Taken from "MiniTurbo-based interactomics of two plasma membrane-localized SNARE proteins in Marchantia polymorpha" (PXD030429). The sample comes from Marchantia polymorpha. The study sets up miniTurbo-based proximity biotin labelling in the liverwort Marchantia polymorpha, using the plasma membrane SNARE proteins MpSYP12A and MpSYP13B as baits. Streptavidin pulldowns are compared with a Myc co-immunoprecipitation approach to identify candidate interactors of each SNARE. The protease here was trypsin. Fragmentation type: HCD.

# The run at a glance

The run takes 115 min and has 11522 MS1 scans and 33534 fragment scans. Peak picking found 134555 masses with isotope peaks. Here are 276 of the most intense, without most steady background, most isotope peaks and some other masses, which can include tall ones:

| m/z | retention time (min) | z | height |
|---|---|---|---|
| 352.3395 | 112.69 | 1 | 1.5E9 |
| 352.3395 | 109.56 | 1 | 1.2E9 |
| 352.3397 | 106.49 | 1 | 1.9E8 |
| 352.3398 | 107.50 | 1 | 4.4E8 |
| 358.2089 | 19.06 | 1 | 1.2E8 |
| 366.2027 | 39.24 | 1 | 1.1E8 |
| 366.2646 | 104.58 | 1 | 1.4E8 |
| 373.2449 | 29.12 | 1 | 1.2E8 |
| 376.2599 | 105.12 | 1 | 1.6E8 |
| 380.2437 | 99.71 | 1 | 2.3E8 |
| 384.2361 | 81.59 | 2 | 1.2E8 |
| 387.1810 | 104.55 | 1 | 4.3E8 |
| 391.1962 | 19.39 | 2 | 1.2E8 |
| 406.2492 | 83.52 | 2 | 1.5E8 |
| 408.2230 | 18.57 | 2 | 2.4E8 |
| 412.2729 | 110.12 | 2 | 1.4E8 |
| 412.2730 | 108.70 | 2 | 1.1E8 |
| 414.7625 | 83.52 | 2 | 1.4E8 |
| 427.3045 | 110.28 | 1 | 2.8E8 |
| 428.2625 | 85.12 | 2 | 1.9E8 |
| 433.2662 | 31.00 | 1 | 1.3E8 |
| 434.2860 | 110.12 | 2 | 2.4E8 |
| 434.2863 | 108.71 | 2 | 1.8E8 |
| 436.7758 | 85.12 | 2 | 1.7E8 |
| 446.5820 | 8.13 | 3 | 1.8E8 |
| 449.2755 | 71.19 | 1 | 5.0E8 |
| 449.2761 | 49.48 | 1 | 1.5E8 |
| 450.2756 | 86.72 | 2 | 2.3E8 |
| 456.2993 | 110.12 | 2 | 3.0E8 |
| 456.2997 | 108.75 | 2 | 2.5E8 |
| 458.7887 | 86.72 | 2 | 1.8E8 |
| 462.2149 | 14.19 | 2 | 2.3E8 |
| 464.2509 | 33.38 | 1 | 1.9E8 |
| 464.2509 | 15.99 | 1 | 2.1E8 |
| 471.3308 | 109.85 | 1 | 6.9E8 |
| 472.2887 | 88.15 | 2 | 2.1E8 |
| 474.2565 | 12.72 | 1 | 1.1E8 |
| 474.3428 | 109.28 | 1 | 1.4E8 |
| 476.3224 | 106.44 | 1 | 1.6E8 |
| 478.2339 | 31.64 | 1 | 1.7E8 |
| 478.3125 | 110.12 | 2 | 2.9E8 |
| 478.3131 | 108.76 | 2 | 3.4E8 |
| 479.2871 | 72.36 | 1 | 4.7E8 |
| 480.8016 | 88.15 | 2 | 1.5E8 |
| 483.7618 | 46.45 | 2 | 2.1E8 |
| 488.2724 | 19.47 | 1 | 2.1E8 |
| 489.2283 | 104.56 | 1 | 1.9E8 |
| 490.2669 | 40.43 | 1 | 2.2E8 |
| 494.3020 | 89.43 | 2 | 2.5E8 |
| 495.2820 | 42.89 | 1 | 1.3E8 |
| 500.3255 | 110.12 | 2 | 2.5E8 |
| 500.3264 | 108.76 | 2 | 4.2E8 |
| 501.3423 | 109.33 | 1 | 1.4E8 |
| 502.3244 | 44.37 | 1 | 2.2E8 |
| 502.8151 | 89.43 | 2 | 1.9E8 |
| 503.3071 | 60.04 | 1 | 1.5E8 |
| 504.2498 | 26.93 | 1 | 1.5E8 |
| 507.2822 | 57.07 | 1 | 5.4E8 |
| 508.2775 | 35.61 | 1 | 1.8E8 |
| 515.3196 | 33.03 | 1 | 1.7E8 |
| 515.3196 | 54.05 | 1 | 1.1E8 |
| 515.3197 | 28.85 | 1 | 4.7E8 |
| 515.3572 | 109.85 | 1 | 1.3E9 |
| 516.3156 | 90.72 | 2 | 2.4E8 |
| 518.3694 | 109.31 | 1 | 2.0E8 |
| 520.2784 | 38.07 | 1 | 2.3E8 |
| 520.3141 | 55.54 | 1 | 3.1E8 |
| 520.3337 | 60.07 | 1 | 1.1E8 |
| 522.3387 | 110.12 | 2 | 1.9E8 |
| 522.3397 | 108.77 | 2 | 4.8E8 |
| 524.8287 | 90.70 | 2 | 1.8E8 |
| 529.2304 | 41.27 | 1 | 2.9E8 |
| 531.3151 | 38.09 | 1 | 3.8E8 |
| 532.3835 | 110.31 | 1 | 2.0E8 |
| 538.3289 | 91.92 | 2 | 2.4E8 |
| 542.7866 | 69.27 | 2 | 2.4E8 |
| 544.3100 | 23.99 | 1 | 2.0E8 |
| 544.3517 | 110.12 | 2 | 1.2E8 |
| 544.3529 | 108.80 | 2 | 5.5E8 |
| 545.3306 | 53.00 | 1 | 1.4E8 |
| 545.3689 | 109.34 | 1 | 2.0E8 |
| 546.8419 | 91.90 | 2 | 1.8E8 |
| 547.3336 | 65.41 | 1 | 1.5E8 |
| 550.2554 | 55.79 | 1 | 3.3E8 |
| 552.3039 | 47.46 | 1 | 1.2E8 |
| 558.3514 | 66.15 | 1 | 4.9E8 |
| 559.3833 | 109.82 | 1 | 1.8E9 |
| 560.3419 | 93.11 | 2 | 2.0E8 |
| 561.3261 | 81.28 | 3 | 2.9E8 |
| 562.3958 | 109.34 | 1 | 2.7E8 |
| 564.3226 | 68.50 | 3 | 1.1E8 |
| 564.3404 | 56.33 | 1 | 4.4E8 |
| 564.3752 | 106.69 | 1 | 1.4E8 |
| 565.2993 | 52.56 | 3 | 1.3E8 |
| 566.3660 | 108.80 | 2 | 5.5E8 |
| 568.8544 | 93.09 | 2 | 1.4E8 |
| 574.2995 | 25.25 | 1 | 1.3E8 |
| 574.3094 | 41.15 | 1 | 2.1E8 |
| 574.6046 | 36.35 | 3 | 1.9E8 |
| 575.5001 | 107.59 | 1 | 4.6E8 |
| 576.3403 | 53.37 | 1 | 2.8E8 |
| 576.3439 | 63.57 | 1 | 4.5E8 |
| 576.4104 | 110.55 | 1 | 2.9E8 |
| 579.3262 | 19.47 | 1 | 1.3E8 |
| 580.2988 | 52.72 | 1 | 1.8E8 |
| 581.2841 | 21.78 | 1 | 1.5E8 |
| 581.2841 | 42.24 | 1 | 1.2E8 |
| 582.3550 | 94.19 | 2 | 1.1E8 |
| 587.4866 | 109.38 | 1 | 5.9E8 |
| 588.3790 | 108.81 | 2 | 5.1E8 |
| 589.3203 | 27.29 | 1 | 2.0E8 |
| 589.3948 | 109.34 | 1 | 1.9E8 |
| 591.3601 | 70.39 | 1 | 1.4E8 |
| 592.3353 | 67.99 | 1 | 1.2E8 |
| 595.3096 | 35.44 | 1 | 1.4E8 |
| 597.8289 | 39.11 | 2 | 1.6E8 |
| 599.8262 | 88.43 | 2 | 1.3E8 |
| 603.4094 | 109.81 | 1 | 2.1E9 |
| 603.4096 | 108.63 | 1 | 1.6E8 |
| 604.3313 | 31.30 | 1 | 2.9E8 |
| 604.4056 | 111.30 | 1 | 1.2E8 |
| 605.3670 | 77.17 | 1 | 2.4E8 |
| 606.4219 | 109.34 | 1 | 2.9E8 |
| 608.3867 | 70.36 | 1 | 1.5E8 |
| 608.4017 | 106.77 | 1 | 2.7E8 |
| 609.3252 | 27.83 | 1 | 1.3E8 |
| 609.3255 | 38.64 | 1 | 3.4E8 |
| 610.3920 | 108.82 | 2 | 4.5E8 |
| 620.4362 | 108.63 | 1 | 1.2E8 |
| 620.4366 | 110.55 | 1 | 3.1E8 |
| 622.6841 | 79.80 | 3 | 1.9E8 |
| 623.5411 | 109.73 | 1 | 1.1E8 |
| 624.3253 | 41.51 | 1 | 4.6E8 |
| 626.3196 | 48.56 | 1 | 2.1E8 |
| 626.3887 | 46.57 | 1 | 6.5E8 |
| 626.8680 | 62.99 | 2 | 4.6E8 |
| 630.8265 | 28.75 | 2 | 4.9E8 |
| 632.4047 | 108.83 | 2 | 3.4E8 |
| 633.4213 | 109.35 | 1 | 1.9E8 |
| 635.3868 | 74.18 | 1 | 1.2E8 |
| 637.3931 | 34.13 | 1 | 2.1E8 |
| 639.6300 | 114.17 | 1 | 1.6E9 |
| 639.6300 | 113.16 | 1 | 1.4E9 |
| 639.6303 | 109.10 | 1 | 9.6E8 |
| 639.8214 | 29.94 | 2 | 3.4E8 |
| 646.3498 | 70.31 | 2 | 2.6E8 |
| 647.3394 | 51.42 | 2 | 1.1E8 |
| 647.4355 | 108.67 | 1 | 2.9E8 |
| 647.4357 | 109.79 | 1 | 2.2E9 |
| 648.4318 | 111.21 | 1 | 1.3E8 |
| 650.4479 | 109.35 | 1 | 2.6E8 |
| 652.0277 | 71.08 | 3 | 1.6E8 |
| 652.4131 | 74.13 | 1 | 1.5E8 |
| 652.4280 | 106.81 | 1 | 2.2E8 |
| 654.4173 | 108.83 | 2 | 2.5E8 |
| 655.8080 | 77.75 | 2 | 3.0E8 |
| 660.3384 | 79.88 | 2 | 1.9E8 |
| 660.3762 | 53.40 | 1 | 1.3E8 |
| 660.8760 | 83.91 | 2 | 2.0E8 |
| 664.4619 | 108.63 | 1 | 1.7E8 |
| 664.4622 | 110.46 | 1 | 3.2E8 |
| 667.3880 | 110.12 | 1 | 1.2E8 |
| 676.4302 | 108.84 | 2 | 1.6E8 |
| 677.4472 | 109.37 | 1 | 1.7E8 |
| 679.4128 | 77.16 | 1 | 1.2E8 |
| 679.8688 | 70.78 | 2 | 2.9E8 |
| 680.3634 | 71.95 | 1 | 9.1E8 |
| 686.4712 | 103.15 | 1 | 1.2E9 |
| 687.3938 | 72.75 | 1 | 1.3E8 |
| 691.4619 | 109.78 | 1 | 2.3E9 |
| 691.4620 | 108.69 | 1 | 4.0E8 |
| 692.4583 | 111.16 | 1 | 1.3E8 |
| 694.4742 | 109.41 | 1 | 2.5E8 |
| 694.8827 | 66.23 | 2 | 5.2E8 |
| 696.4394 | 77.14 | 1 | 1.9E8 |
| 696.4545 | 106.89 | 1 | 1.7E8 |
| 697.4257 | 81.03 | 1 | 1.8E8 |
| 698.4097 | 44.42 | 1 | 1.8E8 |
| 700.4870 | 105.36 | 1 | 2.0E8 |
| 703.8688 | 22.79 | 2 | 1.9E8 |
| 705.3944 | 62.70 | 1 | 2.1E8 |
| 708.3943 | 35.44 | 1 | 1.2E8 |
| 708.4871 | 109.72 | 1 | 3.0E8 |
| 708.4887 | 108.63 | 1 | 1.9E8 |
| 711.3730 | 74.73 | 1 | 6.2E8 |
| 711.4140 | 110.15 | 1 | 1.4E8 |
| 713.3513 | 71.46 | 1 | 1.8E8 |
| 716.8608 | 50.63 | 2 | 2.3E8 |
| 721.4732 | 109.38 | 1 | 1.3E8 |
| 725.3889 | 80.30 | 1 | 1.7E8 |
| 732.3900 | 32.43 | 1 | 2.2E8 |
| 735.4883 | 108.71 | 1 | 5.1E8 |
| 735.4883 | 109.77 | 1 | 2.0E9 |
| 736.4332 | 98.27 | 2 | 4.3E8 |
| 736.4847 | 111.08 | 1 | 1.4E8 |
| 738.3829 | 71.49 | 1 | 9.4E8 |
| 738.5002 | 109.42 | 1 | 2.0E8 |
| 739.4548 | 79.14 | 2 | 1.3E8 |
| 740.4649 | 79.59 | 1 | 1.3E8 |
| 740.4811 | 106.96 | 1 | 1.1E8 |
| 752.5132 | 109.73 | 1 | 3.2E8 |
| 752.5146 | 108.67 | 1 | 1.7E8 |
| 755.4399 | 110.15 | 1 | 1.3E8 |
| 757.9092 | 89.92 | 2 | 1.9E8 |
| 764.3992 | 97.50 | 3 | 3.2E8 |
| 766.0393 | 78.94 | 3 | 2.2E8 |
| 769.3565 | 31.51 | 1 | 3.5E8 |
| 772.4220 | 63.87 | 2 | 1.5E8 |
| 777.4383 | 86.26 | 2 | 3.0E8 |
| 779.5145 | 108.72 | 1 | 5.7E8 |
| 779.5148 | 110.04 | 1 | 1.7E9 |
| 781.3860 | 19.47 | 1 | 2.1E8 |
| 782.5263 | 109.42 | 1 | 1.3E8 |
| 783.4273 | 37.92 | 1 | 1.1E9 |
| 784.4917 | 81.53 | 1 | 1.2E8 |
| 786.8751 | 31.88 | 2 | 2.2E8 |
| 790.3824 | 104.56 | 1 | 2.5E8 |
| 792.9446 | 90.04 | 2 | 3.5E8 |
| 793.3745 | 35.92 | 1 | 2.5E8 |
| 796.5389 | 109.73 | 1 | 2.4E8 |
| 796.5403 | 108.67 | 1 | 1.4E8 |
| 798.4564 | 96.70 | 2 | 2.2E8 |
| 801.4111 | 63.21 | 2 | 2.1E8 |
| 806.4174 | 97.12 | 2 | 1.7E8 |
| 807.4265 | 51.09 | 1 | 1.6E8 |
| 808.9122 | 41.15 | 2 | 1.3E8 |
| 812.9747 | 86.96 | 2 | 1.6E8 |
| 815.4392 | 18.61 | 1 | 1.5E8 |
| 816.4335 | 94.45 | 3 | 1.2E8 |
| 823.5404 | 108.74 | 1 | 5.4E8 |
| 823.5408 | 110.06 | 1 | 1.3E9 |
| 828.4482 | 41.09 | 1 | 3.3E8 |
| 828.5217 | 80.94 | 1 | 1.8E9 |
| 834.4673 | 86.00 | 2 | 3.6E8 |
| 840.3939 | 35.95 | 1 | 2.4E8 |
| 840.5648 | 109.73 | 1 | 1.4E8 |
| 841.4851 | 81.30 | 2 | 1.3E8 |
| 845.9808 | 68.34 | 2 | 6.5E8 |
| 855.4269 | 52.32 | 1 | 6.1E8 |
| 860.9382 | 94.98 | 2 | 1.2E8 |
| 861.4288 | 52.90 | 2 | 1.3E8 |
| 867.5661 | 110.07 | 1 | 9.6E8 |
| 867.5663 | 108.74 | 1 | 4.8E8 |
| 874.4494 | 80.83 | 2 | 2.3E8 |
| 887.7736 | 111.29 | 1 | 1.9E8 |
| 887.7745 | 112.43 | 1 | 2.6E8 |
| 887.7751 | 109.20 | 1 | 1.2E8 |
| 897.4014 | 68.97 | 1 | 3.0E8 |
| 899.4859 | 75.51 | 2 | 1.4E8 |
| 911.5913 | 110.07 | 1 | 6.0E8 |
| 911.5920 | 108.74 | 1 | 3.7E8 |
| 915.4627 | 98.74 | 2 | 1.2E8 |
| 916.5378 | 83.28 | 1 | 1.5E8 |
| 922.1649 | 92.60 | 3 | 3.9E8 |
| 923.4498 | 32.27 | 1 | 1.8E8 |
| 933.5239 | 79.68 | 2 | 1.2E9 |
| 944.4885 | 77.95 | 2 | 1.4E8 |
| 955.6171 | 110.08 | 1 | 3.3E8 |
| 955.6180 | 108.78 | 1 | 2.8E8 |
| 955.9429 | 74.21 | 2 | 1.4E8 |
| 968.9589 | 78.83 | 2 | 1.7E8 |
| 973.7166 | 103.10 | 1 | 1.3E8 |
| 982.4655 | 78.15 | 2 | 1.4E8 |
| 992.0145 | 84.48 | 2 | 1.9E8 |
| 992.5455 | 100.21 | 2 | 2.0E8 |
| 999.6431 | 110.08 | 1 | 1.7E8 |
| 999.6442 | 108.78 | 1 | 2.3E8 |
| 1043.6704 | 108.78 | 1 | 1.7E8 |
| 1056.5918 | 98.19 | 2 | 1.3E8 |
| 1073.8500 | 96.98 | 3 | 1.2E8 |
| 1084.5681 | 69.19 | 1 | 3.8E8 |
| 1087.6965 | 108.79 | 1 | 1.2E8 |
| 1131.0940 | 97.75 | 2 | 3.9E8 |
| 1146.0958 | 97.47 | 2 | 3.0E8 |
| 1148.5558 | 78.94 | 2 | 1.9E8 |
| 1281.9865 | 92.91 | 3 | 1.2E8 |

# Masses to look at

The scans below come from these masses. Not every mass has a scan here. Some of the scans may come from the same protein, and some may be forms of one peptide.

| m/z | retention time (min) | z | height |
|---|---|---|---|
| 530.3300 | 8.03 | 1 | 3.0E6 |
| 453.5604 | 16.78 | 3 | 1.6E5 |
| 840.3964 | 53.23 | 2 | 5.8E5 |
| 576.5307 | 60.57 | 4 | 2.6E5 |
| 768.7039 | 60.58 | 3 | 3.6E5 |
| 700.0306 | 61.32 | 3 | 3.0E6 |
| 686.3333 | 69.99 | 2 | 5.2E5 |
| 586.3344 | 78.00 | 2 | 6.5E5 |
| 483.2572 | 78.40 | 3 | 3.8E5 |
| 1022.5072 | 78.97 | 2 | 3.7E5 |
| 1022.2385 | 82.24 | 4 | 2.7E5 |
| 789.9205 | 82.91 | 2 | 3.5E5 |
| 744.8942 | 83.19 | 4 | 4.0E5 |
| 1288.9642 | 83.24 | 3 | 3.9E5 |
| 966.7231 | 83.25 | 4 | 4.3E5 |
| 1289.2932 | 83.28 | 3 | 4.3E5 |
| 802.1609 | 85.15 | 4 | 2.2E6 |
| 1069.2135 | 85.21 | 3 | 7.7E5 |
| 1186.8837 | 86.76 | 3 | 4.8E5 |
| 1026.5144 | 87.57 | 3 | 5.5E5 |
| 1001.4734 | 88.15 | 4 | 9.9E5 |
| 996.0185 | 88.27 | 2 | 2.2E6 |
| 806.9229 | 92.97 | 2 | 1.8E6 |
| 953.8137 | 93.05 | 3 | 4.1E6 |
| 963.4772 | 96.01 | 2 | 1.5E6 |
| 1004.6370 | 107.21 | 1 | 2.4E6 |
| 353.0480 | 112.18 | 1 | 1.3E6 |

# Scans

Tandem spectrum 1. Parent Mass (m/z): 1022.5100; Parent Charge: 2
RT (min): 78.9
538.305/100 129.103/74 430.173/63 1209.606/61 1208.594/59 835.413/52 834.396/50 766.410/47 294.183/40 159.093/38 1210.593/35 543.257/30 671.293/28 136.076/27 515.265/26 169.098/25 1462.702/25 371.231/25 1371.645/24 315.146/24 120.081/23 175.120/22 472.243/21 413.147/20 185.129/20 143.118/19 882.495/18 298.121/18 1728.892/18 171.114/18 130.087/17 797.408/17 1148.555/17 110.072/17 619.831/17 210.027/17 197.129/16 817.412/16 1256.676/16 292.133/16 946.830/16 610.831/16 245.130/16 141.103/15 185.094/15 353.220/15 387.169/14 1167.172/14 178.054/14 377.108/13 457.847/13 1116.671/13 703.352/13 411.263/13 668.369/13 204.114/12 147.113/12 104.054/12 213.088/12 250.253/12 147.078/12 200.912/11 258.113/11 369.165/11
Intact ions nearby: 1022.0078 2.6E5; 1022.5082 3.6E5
Proposed sequence: WQDIKYPGSVSQDPFFK isolated at M+2 (confidence 99%)
Protein: Chlorophyll a-b binding protein, chloroplastic (AXG93_1440s1100, A0A176W1W6)
What each peak is: y1 147.113; y2 294.183; y4 538.305; y11 1208.594; y12 1371.645; b2 315.146; b3 430.173; b4 543.257; y1-H2O 129.103; y1-NH3 130.087; b2-NH3 298.121; b3-NH3 413.147; a4 515.265; imm. F 120.081; imm. Y 136.076; imm. W 159.093; y11 isotope 1209.606

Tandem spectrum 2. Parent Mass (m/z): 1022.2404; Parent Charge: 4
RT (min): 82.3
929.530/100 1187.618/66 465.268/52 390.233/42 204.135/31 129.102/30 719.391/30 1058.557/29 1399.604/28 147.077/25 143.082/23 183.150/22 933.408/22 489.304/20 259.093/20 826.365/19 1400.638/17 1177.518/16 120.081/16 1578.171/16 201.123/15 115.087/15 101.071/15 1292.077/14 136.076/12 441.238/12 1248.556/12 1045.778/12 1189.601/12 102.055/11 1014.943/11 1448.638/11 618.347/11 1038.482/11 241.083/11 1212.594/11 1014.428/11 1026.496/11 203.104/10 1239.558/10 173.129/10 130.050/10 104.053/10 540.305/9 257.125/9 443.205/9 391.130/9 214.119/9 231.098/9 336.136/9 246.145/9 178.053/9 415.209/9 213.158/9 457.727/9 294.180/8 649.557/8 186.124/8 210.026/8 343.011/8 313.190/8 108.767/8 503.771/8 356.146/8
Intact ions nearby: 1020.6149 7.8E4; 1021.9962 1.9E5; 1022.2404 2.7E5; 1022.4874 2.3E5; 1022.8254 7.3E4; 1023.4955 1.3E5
Proposed sequence: AAGGWTEVSELDKIHPSVEEEDDSTGGVEEPITEVSVGK isolated at M+3 (confidence 90%)
Protein: SART-1 family protein DOT2 (AXG93_4776s1070, A0A176VUA6)
What each peak is: y2 204.135; y4 390.233; y5 489.304; y6 618.347; y7 719.391; y9 929.530; y9++ 465.268; y11 1187.618; b2 143.082; b4 257.125; b5 443.205; y1-H2O 129.102; y2-H2O 186.124; b23-NH3++ 1239.558; a2 115.087; a5 415.209; internal-TE-CO 203.104; internal-GGV 214.119; internal-TE 231.098; internal-EE-H2O 241.083; internal-EE 259.093; internal-EEP 356.146; internal-EPIT 441.238; internal-PITEV 540.305; imm. E 102.055

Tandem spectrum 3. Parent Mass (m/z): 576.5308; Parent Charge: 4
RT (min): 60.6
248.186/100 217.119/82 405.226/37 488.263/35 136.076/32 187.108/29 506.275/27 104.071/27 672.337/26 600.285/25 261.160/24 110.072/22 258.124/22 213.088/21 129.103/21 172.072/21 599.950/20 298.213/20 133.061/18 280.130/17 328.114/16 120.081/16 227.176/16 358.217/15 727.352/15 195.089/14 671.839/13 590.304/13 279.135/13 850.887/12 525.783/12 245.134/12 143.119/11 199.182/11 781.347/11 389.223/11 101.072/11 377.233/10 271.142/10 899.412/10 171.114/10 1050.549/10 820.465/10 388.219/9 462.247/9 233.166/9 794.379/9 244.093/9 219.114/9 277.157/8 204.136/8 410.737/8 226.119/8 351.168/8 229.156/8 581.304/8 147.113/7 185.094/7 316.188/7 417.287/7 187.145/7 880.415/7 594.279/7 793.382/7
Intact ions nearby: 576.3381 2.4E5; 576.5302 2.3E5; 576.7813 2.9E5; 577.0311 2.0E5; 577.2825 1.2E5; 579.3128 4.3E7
Proposed sequence: HGPLTPDDQYETELRYPSGK (confidence 99%)
Protein: Protein kinase domain-containing protein (AXG93_2912s1380, A0A176WFX3)
What each peak is: y1 147.113; y2 204.136; y4 388.219; y7 820.465; y7++ 410.737; y9 1050.549; y9++ 525.783; y10++ 590.304; y11++ 671.839; y13++ 793.382; y14++ 850.887; y15++ 899.412; y15+++ 599.950; b2 195.089; b4 405.226; b5 506.275; y1-H2O 129.103; y2-NH3 187.108; y10-H2O++ 581.304; y12-NH3++ 727.352; b5-H2O 488.263; a4 377.233; internal-PDD 328.114; imm. Q 101.072; imm. H 110.072; imm. Y 136.076; y15+++ isotope 600.285

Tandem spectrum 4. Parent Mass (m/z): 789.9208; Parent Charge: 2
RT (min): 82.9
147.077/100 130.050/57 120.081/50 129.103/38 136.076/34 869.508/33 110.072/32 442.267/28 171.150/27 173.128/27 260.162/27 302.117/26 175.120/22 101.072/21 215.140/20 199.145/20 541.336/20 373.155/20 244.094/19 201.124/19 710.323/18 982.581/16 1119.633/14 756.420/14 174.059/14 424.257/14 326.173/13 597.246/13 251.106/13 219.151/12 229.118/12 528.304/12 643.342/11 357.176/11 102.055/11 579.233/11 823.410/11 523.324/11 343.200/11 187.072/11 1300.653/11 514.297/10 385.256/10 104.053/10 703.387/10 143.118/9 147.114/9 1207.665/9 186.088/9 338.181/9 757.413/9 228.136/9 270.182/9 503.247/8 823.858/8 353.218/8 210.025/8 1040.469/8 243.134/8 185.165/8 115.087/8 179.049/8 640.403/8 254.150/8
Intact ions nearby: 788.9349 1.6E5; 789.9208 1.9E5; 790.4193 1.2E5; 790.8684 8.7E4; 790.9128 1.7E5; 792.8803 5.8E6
Proposed sequence: [Acetyl]-MQASHLLLEEPIR (confidence 99%)
Protein: Pyruvate kinase (AXG93_3016s1250, A0A176WDE5)
What each peak is: y1 175.120; y3 385.256; y4 514.297; y5 643.342; y6 756.420; y7 869.508; y8 982.581; y9 1119.633; y12++ 703.387; b1 174.059; b2 302.117; b3 373.155; b5 597.246; b6 710.323; b7 823.410; b5-H2O 579.233; internal-SHL 338.181; imm. Q 101.072; imm. E 102.055; imm. M 104.053; imm. H 110.072

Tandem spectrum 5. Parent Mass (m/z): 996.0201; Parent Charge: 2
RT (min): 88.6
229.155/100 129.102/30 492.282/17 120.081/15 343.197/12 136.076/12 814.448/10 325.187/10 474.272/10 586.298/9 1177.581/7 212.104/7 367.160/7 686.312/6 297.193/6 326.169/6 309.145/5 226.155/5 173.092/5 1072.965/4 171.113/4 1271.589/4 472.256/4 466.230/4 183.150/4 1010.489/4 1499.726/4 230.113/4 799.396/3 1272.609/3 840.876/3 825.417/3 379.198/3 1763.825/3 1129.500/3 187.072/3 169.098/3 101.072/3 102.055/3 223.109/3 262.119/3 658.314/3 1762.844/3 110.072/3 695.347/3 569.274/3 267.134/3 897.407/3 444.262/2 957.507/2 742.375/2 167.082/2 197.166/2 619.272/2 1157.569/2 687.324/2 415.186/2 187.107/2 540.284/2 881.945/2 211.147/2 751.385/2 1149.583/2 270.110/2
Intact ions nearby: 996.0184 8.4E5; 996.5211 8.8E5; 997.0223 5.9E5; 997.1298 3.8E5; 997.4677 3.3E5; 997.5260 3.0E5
Proposed sequence: SYKLPPGDVGYPGGIFNPL (confidence 90%)
Protein: Chlorophyll a-b binding protein, chloroplastic (AXG93_1440s1100, A0A176W1W6)
What each peak is: y2 229.155; y3 343.197; y8 814.448; b3 379.198; b4 492.282; b9 957.507; b11 1177.581; b15++ 751.385; b17++ 881.945; y3-H2O 325.187; y3-NH3 326.169; y4-H2O 472.256; b4-H2O 474.272; b15-H2O++ 742.375; a2 223.109; internal-GI 171.113; internal-NP 212.104; internal-FN 262.119; internal-PGD 270.110; internal-PPGD 367.160; internal-PPGDV 466.230; internal-PGGIFN 586.298; imm. F 120.081; imm. Y 136.076

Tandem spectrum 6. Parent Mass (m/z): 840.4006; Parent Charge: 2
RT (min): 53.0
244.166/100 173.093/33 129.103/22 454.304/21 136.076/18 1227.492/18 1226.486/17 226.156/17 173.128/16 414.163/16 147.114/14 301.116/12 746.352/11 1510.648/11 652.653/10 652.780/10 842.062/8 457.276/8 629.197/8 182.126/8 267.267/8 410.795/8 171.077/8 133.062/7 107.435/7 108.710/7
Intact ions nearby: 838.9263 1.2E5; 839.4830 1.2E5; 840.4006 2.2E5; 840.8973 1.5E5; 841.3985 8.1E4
Proposed sequence: [Acetyl]-AANDLEGHSSSDPIPK (confidence 90%)
Protein: Nudix hydrolase domain-containing protein (AXG93_1617s1230, A0A176W6P6)
What each peak is: y1 147.114; y2 244.166; y4 454.304; b4 414.163; b12 1226.486; y1-H2O 129.103; y2-H2O 226.156; internal-AND 301.116; b12 isotope 1227.492

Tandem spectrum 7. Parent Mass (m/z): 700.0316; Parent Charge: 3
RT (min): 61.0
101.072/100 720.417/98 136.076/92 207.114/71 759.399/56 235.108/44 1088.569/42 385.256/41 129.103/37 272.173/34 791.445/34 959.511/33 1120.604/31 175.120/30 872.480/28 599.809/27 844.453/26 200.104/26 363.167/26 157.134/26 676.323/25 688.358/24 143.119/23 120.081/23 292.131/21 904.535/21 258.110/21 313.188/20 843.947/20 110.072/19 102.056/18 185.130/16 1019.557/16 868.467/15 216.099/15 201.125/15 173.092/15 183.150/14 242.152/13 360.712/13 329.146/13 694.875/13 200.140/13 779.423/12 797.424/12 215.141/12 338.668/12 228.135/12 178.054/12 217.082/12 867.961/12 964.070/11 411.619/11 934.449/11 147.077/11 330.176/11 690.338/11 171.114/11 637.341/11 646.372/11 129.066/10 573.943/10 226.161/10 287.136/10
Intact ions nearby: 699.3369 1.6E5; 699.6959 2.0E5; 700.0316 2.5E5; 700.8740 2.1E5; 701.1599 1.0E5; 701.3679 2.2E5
Proposed sequence: none found

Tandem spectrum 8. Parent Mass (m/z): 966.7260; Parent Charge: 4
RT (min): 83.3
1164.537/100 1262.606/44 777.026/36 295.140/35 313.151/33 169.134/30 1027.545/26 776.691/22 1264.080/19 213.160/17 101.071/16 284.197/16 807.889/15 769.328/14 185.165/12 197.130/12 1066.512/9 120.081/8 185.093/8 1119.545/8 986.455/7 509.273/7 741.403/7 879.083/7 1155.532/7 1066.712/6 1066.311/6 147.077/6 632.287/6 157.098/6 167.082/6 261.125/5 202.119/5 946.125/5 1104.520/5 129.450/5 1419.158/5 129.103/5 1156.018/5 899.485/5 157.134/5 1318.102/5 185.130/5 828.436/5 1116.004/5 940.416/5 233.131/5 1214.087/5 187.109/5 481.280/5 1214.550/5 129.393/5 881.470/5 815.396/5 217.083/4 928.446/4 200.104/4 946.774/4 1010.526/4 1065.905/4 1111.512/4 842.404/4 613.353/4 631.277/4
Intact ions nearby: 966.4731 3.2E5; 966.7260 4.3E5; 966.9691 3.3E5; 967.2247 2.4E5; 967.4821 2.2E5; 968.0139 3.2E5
Proposed sequence: LVALSEQSAQPSQPVPGSDIEDNRLVFTDTGEFC[Carbamidomethyl]R isolated at M+1 (confidence 85%)
Protein: SART-1 family protein DOT2 (AXG93_4776s1070, A0A176VUA6)
What each peak is: y6 769.328; y13++ 807.889; y16++ 986.455; y19++ 1116.004; y20++ 1164.537; y20+++ 776.691; y21++ 1214.087; y22++ 1262.606; y25+++ 946.125; b2 213.160; b3 284.197; b6 613.353; b7 741.403; b8 828.436; b9 899.485; b10 1027.545; y20-H2O++ 1155.532; y20-NH3++ 1156.018; y23-NH3++ 1318.102; b9-H2O 881.470; b10-NH3 1010.526; a2 185.165; internal-PS-CO 157.098; internal-AL-CO 157.134; internal-PS-H2O 167.082; internal-PV-CO 169.134; internal-PS 185.093; internal-AL 185.130; internal-PV 197.130; internal-AQ 200.104; internal-SE 217.083; internal-QPS-H2O 295.140; internal-QPS 313.151; internal-PSQPV 509.273; imm. Q 101.071; imm. F 120.081; y20+++ isotope 777.026

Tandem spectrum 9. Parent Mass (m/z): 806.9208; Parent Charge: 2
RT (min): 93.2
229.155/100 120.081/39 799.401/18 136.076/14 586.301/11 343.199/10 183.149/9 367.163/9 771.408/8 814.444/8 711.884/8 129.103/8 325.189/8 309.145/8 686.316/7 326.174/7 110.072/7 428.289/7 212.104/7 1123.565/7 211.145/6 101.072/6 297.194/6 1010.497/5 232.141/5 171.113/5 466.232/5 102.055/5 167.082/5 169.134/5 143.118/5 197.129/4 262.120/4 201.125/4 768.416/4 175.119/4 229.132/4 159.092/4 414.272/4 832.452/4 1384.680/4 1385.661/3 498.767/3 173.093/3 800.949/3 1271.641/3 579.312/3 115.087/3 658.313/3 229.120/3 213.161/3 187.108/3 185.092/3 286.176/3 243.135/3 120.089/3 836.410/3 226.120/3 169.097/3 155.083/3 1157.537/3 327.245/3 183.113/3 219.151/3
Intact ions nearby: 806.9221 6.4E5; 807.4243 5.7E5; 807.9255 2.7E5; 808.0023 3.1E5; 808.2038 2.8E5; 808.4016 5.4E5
Relative to scan 5, the neutral mass is about 378.20 Da lighter. The peaks in common include that scan's y2, y3 and y8. Moved by the same mass: scan 5's b9 to 579.312 (b6 here), b11 to 799.401 (b8 here).
Proposed sequence: LPPGDVGYPGGIFNPL (confidence 85%)
Protein: Chlorophyll a-b binding protein, chloroplastic (AXG93_1440s1100, A0A176W1W6)
What each peak is: y2 229.155; y3 343.199; y8 814.444; b2 211.145; b6 579.312; b8 799.401; b11 1010.497; b12 1123.565; b14 1384.680; y3-H2O 325.189; y3-NH3 326.174; y14-NH3 1385.661; a2 183.149; a8 771.408; internal-GI-CO 143.118; internal-PG 155.083; internal-GI 171.113; internal-NP 212.104; internal-FN 262.120; internal-PPGD 367.163; internal-PPGDV 466.232; internal-PGGIFN 586.301; imm. F 120.081; imm. Y 136.076

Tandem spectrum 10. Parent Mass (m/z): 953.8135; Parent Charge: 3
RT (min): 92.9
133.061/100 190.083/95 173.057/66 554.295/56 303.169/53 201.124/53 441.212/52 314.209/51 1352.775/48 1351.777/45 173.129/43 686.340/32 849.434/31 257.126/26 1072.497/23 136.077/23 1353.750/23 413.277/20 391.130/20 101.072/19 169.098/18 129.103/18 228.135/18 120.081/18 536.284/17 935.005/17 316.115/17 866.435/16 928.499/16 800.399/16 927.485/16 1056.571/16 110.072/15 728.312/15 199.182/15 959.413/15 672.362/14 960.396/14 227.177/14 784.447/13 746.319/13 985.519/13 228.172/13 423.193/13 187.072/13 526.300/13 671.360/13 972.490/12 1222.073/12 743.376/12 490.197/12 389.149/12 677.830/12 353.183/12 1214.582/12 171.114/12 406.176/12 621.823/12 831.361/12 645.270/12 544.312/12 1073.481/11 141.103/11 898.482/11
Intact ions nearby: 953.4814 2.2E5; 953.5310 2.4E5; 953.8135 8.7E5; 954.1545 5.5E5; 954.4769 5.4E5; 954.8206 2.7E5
Proposed sequence: no confident match

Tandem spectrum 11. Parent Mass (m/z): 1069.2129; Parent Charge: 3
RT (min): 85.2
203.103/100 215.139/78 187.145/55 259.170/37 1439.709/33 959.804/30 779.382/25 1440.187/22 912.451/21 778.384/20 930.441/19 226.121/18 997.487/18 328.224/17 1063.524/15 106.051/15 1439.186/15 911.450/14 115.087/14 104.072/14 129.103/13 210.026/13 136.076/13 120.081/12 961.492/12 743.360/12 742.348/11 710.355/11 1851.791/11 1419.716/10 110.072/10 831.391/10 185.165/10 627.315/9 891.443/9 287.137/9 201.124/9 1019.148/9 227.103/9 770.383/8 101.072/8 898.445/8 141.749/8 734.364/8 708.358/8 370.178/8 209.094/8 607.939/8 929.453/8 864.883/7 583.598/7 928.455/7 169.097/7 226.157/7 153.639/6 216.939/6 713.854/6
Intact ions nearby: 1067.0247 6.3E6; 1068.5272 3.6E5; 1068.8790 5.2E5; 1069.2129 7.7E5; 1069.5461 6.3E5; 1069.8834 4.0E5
Proposed sequence: TILPQYDDIVKDEGVVLDETGGINEESKK isolated at M+1 (confidence 60%)
Protein: SART-1 family protein DOT2 (AXG93_4776s1070, A0A176VUA6), if the peptide is right
What each peak is: y6 734.364; y9 961.492; y13 1419.716; y13++ 710.355; y26++ 1439.186; y26+++ 959.804; b2 215.139; b3 328.224; y1-H2O 129.103; b8-H2O 928.455; b19-NH3++ 1063.524; a2 187.145; imm. Q 101.072; imm. Y 136.076; b8-H2O isotope 929.453

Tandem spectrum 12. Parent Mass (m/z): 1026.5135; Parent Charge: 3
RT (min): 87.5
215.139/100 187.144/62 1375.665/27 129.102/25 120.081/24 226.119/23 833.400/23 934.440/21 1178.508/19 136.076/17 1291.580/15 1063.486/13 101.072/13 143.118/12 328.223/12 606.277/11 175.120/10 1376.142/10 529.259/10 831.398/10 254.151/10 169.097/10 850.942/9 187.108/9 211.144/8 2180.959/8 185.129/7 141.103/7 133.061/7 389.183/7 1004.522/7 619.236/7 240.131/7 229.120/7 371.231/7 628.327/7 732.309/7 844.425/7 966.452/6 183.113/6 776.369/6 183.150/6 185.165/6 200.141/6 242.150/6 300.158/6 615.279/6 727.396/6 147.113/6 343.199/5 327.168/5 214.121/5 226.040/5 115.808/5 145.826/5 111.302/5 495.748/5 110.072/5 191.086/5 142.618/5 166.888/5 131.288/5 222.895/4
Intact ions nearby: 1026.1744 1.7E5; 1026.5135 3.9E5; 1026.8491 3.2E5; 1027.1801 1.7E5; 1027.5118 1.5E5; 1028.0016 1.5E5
Proposed sequence: TILPQYDDIVKDEGVVLDETGGINEESK isolated at M+1 (confidence 80%) / TILPQ[Deamidated]YDDIVKDEGVVLDETGGINEESK (confidence 10%)
Protein: SART-1 family protein DOT2 (AXG93_4776s1070, A0A176VUA6)
What each peak is (best match): y1 147.113; y5 606.277; y7 776.369; y8 833.400; y9 934.440; y10 1063.486; y11 1178.508; y12 1291.580; b2 215.139; b3 328.223; y1-H2O 129.102; a2 187.144; internal-LP-CO 183.150; internal-LP 211.144; internal-PQ 226.119; internal-VKD 343.199; internal-PQY 389.183; internal-PQYDD 619.236; imm. Q 101.072; imm. Y 136.076

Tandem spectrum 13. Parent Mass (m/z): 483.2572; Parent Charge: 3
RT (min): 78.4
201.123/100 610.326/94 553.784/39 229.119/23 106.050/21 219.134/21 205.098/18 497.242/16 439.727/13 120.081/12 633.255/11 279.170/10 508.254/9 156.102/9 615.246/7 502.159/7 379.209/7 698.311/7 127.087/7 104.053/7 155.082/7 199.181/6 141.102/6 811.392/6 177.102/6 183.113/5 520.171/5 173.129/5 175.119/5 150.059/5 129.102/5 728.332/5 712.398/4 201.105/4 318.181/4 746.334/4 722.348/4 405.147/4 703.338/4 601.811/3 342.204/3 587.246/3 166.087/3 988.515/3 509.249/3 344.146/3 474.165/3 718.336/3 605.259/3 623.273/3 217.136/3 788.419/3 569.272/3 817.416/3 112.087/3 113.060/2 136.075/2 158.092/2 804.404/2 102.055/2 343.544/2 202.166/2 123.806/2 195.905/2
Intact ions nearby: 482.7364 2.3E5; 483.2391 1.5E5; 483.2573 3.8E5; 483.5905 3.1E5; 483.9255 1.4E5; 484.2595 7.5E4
Proposed sequence: DILLDRVDEFGR (confidence 99%)
Protein: SART-1 family protein DOT2 (AXG93_4776s1070, A0A176VUA6)
What each peak is: y1 175.119; y3 379.209; y4 508.254; y5 623.273; y6 722.348; y7++ 439.727; y8++ 497.242; y9++ 553.784; y10++ 610.326; b2 229.119; b3 342.204; y1-NH3 158.092; y10-NH3++ 601.811; a2 201.123; internal-FG-CO 177.102; internal-FG 205.098; internal-VDE 344.146; imm. E 102.055; imm. R-NH3 112.087; imm. F 120.081

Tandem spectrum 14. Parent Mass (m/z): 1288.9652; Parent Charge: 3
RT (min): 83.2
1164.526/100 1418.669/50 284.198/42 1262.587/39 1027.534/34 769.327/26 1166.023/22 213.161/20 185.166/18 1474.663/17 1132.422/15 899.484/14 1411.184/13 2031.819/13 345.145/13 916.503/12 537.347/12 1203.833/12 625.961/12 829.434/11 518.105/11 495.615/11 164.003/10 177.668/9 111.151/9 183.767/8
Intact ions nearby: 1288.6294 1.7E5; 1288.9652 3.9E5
Proposed sequence: LVALSEQSAQPSQPVPGSDIEDNRLVFTDTGEFC[Carbamidomethyl]R isolated at M+2 (confidence 60%)
Protein: SART-1 family protein DOT2 (AXG93_4776s1070, A0A176VUA6), if the peptide is right
What each peak is: y6 769.327; y20++ 1164.526; y22++ 1262.587; y25++ 1418.669; b2 213.161; b3 284.198; b9 899.484; b10 1027.534; a2 185.166

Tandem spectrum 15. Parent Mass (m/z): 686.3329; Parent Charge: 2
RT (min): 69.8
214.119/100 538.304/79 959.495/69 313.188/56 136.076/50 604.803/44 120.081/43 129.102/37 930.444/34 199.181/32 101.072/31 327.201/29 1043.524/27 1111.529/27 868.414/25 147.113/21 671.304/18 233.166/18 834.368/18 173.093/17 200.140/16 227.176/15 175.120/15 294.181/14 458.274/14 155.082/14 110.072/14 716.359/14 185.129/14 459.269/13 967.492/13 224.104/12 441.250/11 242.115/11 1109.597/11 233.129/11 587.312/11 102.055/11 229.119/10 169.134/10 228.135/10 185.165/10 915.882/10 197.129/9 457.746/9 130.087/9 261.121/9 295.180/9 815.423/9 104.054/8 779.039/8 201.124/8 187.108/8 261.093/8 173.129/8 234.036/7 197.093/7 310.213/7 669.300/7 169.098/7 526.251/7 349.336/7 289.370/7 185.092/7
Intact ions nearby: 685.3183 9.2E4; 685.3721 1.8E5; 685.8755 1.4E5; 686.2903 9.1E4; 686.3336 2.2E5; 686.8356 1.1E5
Proposed sequence: YPGSVSQDPFFK (confidence 99%)
Protein: Chlorophyll a-b binding protein, chloroplastic (AXG93_1440s1100, A0A176W1W6)
What each peak is: y1 147.113; y2 294.181; y3 441.250; y4 538.304; y7 868.414; y8 967.492; y11++ 604.803; b2 261.121; b8 834.368; y1-H2O 129.102; y1-NH3 130.087; a2 233.129; internal-PGS-H2O 224.104; internal-PGS 242.115; imm. Q 101.072; imm. F 120.081; imm. Y 136.076

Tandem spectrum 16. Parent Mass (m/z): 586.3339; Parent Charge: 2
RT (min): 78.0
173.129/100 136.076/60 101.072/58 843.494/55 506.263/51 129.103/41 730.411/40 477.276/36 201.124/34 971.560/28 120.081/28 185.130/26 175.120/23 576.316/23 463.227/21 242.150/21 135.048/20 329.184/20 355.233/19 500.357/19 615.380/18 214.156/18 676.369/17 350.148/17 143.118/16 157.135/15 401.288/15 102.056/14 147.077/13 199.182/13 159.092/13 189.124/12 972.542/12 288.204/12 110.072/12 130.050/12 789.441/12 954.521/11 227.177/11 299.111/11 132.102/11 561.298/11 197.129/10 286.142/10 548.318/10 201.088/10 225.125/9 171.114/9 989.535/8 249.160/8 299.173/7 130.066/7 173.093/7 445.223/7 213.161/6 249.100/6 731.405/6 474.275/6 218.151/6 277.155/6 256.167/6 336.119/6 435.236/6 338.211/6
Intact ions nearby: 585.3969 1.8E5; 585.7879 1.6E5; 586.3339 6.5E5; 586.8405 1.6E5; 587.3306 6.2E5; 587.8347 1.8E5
Proposed sequence: SLQLDDVIIR (confidence 90%)
Protein: SART-1 family protein DOT2 (AXG93_4776s1070, A0A176VUA6)
What each peak is: y1 175.120; y2 288.204; y3 401.288; y4 500.357; y5 615.380; y6 730.411; y7 843.494; y8 971.560; b2 201.124; b3 329.184; y8-NH3 954.521; y8-H2O++ 477.276; a2 173.129; internal-LQL 355.233; imm. Q 101.072
Likely also present: LAAELGIPFDK (2+, m/z 587.33): b2 185.130; b3 256.167; y4 506.263; y6 676.369; y9 989.535

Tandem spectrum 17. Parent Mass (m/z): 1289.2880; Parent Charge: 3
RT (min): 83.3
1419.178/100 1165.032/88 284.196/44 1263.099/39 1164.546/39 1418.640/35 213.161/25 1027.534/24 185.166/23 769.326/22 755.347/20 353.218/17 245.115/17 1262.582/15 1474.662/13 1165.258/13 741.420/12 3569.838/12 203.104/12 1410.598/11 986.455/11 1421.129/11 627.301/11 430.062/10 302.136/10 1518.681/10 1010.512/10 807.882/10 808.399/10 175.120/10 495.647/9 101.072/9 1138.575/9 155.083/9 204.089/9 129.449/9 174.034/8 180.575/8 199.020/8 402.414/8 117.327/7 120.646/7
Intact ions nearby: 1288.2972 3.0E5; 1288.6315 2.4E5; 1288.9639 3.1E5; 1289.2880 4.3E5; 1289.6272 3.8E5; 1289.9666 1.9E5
Proposed sequence: LVALSEQSAQPSQPVPGSDIEDNRLVFTDTGEFC[Carbamidomethyl]R isolated at M+3 (confidence 40%) / LVALSEQSAQPSQ[Deamidated]PVPGSDIEDNRLVFTDTGEFC[Carbamidomethyl]R isolated at M+2 (confidence 15%) / LVALSEQSAQPSQPVPGSDIEDN[Deamidated]RLVFTDTGEFC[Carbamidomethyl]R isolated at M+2 (confidence 15%) / LVALSEQSAQ[Deamidated]PSQPVPGSDIEDNRLVFTDTGEFC[Carbamidomethyl]R isolated at M+2 (confidence 15%)
Protein: SART-1 family protein DOT2 (AXG93_4776s1070, A0A176VUA6)
What each peak is (best match): y1 175.120; y6 769.326; y13++ 807.882; y16++ 986.455; y20++ 1164.546; y22++ 1262.582; y25++ 1418.640; b2 213.161; b3 284.196; b7 741.420; b10 1027.534; b10-NH3 1010.512; a2 185.166; imm. Q 101.072

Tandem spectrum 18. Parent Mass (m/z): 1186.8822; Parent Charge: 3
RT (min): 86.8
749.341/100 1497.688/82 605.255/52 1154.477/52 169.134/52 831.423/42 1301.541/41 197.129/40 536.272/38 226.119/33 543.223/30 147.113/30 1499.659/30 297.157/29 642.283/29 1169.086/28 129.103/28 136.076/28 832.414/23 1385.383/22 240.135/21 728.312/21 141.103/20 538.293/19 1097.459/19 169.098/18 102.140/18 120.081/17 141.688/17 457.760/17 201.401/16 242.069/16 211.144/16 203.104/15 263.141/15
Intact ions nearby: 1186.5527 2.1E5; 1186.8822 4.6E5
Proposed sequence: ILKEESMPQAMDVDETELPVFGGEEEDDLYK isolated at M+2 (confidence 60%)
Protein: SART-1 family protein DOT2 (AXG93_4776s1070, A0A176VUA6), if the peptide is right
What each peak is: y1 147.113; y4 538.293; y9 1097.459; y10 1154.477; y11 1301.541; y13 1497.688; y13++ 749.341; b7 831.423; y1-H2O 129.103; y11-H2O++ 642.283; b3-H2O++ 169.134; internal-PV 197.129; internal-LP 211.144; internal-PQ 226.119; internal-PQA 297.157; internal-PQAMD 543.223; imm. F 120.081; imm. Y 136.076

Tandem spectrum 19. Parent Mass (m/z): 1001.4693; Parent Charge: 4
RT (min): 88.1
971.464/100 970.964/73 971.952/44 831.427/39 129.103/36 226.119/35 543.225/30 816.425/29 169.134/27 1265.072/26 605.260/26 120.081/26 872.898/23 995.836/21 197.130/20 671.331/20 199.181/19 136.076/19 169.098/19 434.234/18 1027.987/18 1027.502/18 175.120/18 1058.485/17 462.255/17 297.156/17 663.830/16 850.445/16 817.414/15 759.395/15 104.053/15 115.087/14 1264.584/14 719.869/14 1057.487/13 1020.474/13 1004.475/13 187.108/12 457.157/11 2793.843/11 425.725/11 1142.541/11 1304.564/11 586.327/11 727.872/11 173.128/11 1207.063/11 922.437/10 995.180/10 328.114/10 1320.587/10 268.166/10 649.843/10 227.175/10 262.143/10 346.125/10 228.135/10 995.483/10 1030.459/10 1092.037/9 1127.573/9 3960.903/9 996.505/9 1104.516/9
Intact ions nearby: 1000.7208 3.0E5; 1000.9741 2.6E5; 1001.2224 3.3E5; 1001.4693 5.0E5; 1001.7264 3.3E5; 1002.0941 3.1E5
Proposed sequence: ILKEESMPQAMDVDETELPVFGGEEEDDLYKSLDK isolated at M+3 (confidence 85%) / ILKEESMPQ[Deamidated]AMDVDETELPVFGGEEEDDLYKSLDK isolated at M+2 (confidence 5%)
Protein: SART-1 family protein DOT2 (AXG93_4776s1070, A0A176VUA6)
What each peak is (best match): y2 262.143; y4 462.255; y15++ 872.898; y16++ 922.437; y17++ 970.964; y18++ 1027.502; y19++ 1092.037; y20++ 1142.541; y21++ 1207.063; y22++ 1264.584; b2 227.175; b7 831.427; b10 1127.573; y1-H2O 129.103; b3-H2O++ 169.134; a2 199.181; internal-PQA 297.156; internal-EES-H2O 328.114; internal-EES 346.125; internal-PQAMD 543.225; imm. M 104.053; imm. F 120.081; imm. Y 136.076; y17++ isotope 971.464

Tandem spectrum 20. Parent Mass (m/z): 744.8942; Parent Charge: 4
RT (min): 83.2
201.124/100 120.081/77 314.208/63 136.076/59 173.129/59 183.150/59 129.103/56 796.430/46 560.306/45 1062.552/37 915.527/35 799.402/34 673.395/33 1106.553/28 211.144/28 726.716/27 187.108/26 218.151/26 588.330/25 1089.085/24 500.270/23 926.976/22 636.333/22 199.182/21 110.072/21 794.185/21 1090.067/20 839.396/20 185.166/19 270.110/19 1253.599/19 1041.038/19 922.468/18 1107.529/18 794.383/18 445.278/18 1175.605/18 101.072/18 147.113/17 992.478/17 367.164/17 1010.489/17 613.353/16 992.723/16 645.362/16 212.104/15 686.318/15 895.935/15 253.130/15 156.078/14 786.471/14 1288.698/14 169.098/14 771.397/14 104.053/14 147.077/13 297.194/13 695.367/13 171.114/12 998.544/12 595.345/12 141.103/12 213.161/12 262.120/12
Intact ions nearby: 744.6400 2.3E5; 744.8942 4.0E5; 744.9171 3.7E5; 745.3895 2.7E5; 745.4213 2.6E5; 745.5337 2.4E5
Proposed sequence: LPPGDVGYPGGIFNPLKFPANQEYKEK isolated at M+1 (confidence 90%)
Protein: Chlorophyll a-b binding protein, chloroplastic (AXG93_1440s1100, A0A176W1W6)
What each peak is: y1 147.113; y9 1106.553; y10 1253.599; y13++ 796.430; y15++ 926.976; y19++ 1089.085; y25+++ 922.468; b2 211.144; b7 636.333; b8 799.402; b11 1010.489; y1-H2O 129.103; b11-H2O 992.478; a2 183.150; internal-PGG 212.104; internal-PGD 270.110; internal-PPGD 367.164; imm. Q 101.072; imm. F 120.081; imm. Y 136.076

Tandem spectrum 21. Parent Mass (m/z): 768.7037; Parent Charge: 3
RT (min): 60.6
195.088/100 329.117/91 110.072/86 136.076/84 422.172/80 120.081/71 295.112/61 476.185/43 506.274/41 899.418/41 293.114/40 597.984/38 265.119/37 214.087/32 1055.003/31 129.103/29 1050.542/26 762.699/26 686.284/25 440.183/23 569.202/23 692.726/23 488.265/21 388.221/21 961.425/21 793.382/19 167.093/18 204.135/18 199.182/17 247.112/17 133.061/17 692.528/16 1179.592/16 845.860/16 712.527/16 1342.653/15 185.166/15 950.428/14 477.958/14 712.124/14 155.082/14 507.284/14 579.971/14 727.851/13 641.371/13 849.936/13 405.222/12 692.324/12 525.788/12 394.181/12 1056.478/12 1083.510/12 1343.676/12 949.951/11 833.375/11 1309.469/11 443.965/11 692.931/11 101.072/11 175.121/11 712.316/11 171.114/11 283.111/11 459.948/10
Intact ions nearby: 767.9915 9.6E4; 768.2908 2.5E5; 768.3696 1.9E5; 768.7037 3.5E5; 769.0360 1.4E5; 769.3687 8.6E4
Proposed sequence: HGPLTPDDQYETELRYPSGK isolated at M+1 (confidence 99%)
Protein: Protein kinase domain-containing protein (AXG93_2912s1380, A0A176WFX3)
What each peak is: y2 204.135; y4 388.221; y9 1050.542; y9++ 525.788; y10 1179.592; y11 1342.653; y13++ 793.382; y15++ 899.418; y16++ 949.951; y18++ 1055.003; y19++ 1083.510; b2 195.088; b4 405.222; b5 506.274; b8 833.375; b9 961.425; y1-H2O 129.103; b5-H2O 488.265; a2 167.093; parent-NH3+++ 762.699; imm. Q 101.072; imm. H 110.072; imm. Y 136.076

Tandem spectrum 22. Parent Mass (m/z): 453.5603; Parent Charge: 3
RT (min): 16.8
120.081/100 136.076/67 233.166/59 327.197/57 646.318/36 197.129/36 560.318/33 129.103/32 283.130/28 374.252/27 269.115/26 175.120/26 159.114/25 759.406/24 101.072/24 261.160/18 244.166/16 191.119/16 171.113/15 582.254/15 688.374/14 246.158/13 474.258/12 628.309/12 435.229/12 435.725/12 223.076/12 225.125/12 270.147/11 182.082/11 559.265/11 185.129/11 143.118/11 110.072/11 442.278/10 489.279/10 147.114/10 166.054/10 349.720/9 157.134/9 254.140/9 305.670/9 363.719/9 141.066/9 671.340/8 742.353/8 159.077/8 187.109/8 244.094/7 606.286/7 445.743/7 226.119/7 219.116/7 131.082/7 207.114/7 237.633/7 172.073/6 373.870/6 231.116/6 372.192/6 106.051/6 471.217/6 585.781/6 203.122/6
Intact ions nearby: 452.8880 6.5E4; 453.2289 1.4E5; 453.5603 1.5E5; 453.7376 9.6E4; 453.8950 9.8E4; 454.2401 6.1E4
Proposed sequence: QLDDQAQADARK (confidence 99%)
Protein: SART-1 family protein DOT2 (AXG93_4776s1070, A0A176VUA6)
What each peak is: y1 147.114; y3 374.252; y4 489.279; y5 560.318; y6 688.374; y7 759.406; y10++ 559.265; y1-H2O 129.103; y6-NH3 671.340; y8-H2O++ 435.229; y8-NH3++ 435.725; b2-NH3 225.125; b5-H2O 582.254; a1 101.072

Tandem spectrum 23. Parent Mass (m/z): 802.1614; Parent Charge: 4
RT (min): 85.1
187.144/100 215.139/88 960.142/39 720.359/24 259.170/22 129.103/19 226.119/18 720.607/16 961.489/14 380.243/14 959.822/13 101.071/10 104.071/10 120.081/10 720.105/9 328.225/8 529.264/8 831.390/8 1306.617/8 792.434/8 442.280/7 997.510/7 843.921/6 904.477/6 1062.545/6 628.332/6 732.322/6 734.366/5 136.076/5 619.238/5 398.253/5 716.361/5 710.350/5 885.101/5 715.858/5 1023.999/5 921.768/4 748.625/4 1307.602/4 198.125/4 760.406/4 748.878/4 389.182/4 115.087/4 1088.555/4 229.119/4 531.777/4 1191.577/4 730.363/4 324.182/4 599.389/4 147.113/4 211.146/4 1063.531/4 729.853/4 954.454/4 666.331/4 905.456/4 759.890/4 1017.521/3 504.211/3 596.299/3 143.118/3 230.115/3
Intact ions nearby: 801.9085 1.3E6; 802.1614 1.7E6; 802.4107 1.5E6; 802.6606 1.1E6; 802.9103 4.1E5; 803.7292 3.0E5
Proposed sequence: TILPQYDDIVKDEGVVLDETGGINEESKK isolated at M+1 (confidence 90%)
Protein: SART-1 family protein DOT2 (AXG93_4776s1070, A0A176VUA6)
What each peak is: y1 147.113; y6 734.366; y8 904.477; y9 961.489; y10 1062.545; y10++ 531.777; y11 1191.577; y11++ 596.299; y12 1306.617; y13++ 710.350; y14++ 759.890; y19++ 1023.999; y26+++ 959.822; y26++++ 720.105; y27+++ 997.510; b2 215.139; b3 328.225; b15++ 843.921; y1-H2O 129.103; y6-H2O 716.361; b19-NH3++ 1063.531; a2 187.144; internal-PQ-CO 198.125; internal-LP 211.146; internal-PQ 226.119; internal-DI 229.119; internal-PQY 389.182; internal-PQYD 504.211; internal-PQYDD 619.238; internal-PQYDDI 732.322; imm. Q 101.071; imm. Y 136.076; y26++++ isotope 720.359; y26++++ 2nd isotope 720.607

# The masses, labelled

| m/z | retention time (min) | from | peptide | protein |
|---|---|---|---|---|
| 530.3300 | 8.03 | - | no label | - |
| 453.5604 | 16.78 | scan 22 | QLDDQAQADARK | SART-1 family protein DOT2 (A0A176VUA6) |
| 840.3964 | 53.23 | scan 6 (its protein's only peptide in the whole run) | [Acetyl]-AANDLEGHSSSDPIPK | Nudix hydrolase domain-containing protein (A0A176W6P6) (rests on one peptide) |
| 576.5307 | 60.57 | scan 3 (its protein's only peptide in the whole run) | HGPLTPDDQYETELRYPSGK | Protein kinase domain-containing protein (A0A176WFX3) (rests on one peptide) |
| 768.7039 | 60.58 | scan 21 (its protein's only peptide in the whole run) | HGPLTPDDQYETELRYPSGK isolated at M+1 | Protein kinase domain-containing protein (A0A176WFX3) (rests on one peptide) |
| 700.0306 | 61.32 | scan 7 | no label | - |
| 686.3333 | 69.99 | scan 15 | YPGSVSQDPFFK | Chlorophyll a-b binding protein, chloroplastic (A0A176W1W6) |
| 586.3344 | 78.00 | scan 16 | SLQLDDVIIR | SART-1 family protein DOT2 (A0A176VUA6) |
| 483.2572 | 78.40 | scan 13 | DILLDRVDEFGR | SART-1 family protein DOT2 (A0A176VUA6) |
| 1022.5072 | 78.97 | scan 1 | WQDIKYPGSVSQDPFFK isolated at M+2 | Chlorophyll a-b binding protein, chloroplastic (A0A176W1W6) |
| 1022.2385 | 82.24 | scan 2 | AAGGWTEVSELDKIHPSVEEEDDSTGGVEEPITEVSVGK isolated at M+3 | SART-1 family protein DOT2 (A0A176VUA6) |
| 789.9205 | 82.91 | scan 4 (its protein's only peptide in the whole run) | [Acetyl]-MQASHLLLEEPIR | Pyruvate kinase (A0A176WDE5) (rests on one peptide) |
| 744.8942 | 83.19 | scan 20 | LPPGDVGYPGGIFNPLKFPANQEYKEK isolated at M+1 | Chlorophyll a-b binding protein, chloroplastic (A0A176W1W6) |
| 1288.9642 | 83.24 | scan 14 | LVALSEQSAQPSQPVPGSDIEDNRLVFTDTGEFC[Carbamidomethyl]R isolated at M+2 (uncertain) | SART-1 family protein DOT2 (A0A176VUA6), if the peptide is right |
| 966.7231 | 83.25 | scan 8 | LVALSEQSAQPSQPVPGSDIEDNRLVFTDTGEFC[Carbamidomethyl]R isolated at M+1 | SART-1 family protein DOT2 (A0A176VUA6) |
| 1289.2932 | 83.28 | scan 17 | LVALSEQSAQPSQPVPGSDIEDNRLVFTDTGEFC[Carbamidomethyl]R isolated at M+3 (uncertain) | SART-1 family protein DOT2 (A0A176VUA6) |
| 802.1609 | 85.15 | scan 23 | TILPQYDDIVKDEGVVLDETGGINEESKK isolated at M+1 | SART-1 family protein DOT2 (A0A176VUA6) |
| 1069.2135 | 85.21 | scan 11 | TILPQYDDIVKDEGVVLDETGGINEESKK isolated at M+1 (uncertain) | SART-1 family protein DOT2 (A0A176VUA6), if the peptide is right |
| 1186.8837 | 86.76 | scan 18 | ILKEESMPQAMDVDETELPVFGGEEEDDLYK isolated at M+2 (uncertain) | SART-1 family protein DOT2 (A0A176VUA6), if the peptide is right |
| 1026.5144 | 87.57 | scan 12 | TILPQYDDIVKDEGVVLDETGGINEESK isolated at M+1 (uncertain) | SART-1 family protein DOT2 (A0A176VUA6) |
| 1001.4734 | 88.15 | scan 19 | ILKEESMPQAMDVDETELPVFGGEEEDDLYKSLDK isolated at M+3 | SART-1 family protein DOT2 (A0A176VUA6) |
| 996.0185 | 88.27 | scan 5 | SYKLPPGDVGYPGGIFNPL | Chlorophyll a-b binding protein, chloroplastic (A0A176W1W6) |
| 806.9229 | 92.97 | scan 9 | LPPGDVGYPGGIFNPL | Chlorophyll a-b binding protein, chloroplastic (A0A176W1W6) |
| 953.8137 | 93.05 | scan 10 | no label | - |
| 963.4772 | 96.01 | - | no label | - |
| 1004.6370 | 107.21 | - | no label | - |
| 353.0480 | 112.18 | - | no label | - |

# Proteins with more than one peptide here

- Scans 1, 5, 9, 15 and 20: 5 peptides of Chlorophyll a-b binding protein, chloroplastic (AXG93_1440s1100, A0A176W1W6). These scans cover residues 155-201 of its 249 residues.
- Scans 2, 8, 12, 13, 16, 17, 19, 22 and 23: 8 peptides of SART-1 family protein DOT2 (AXG93_4776s1070, A0A176VUA6). These scans cover residues 455-483, 567-578, 594-628, 651-695, 722-760 and 808-819 of its 962 residues. Scans 11, 14 and 18 may belong here too.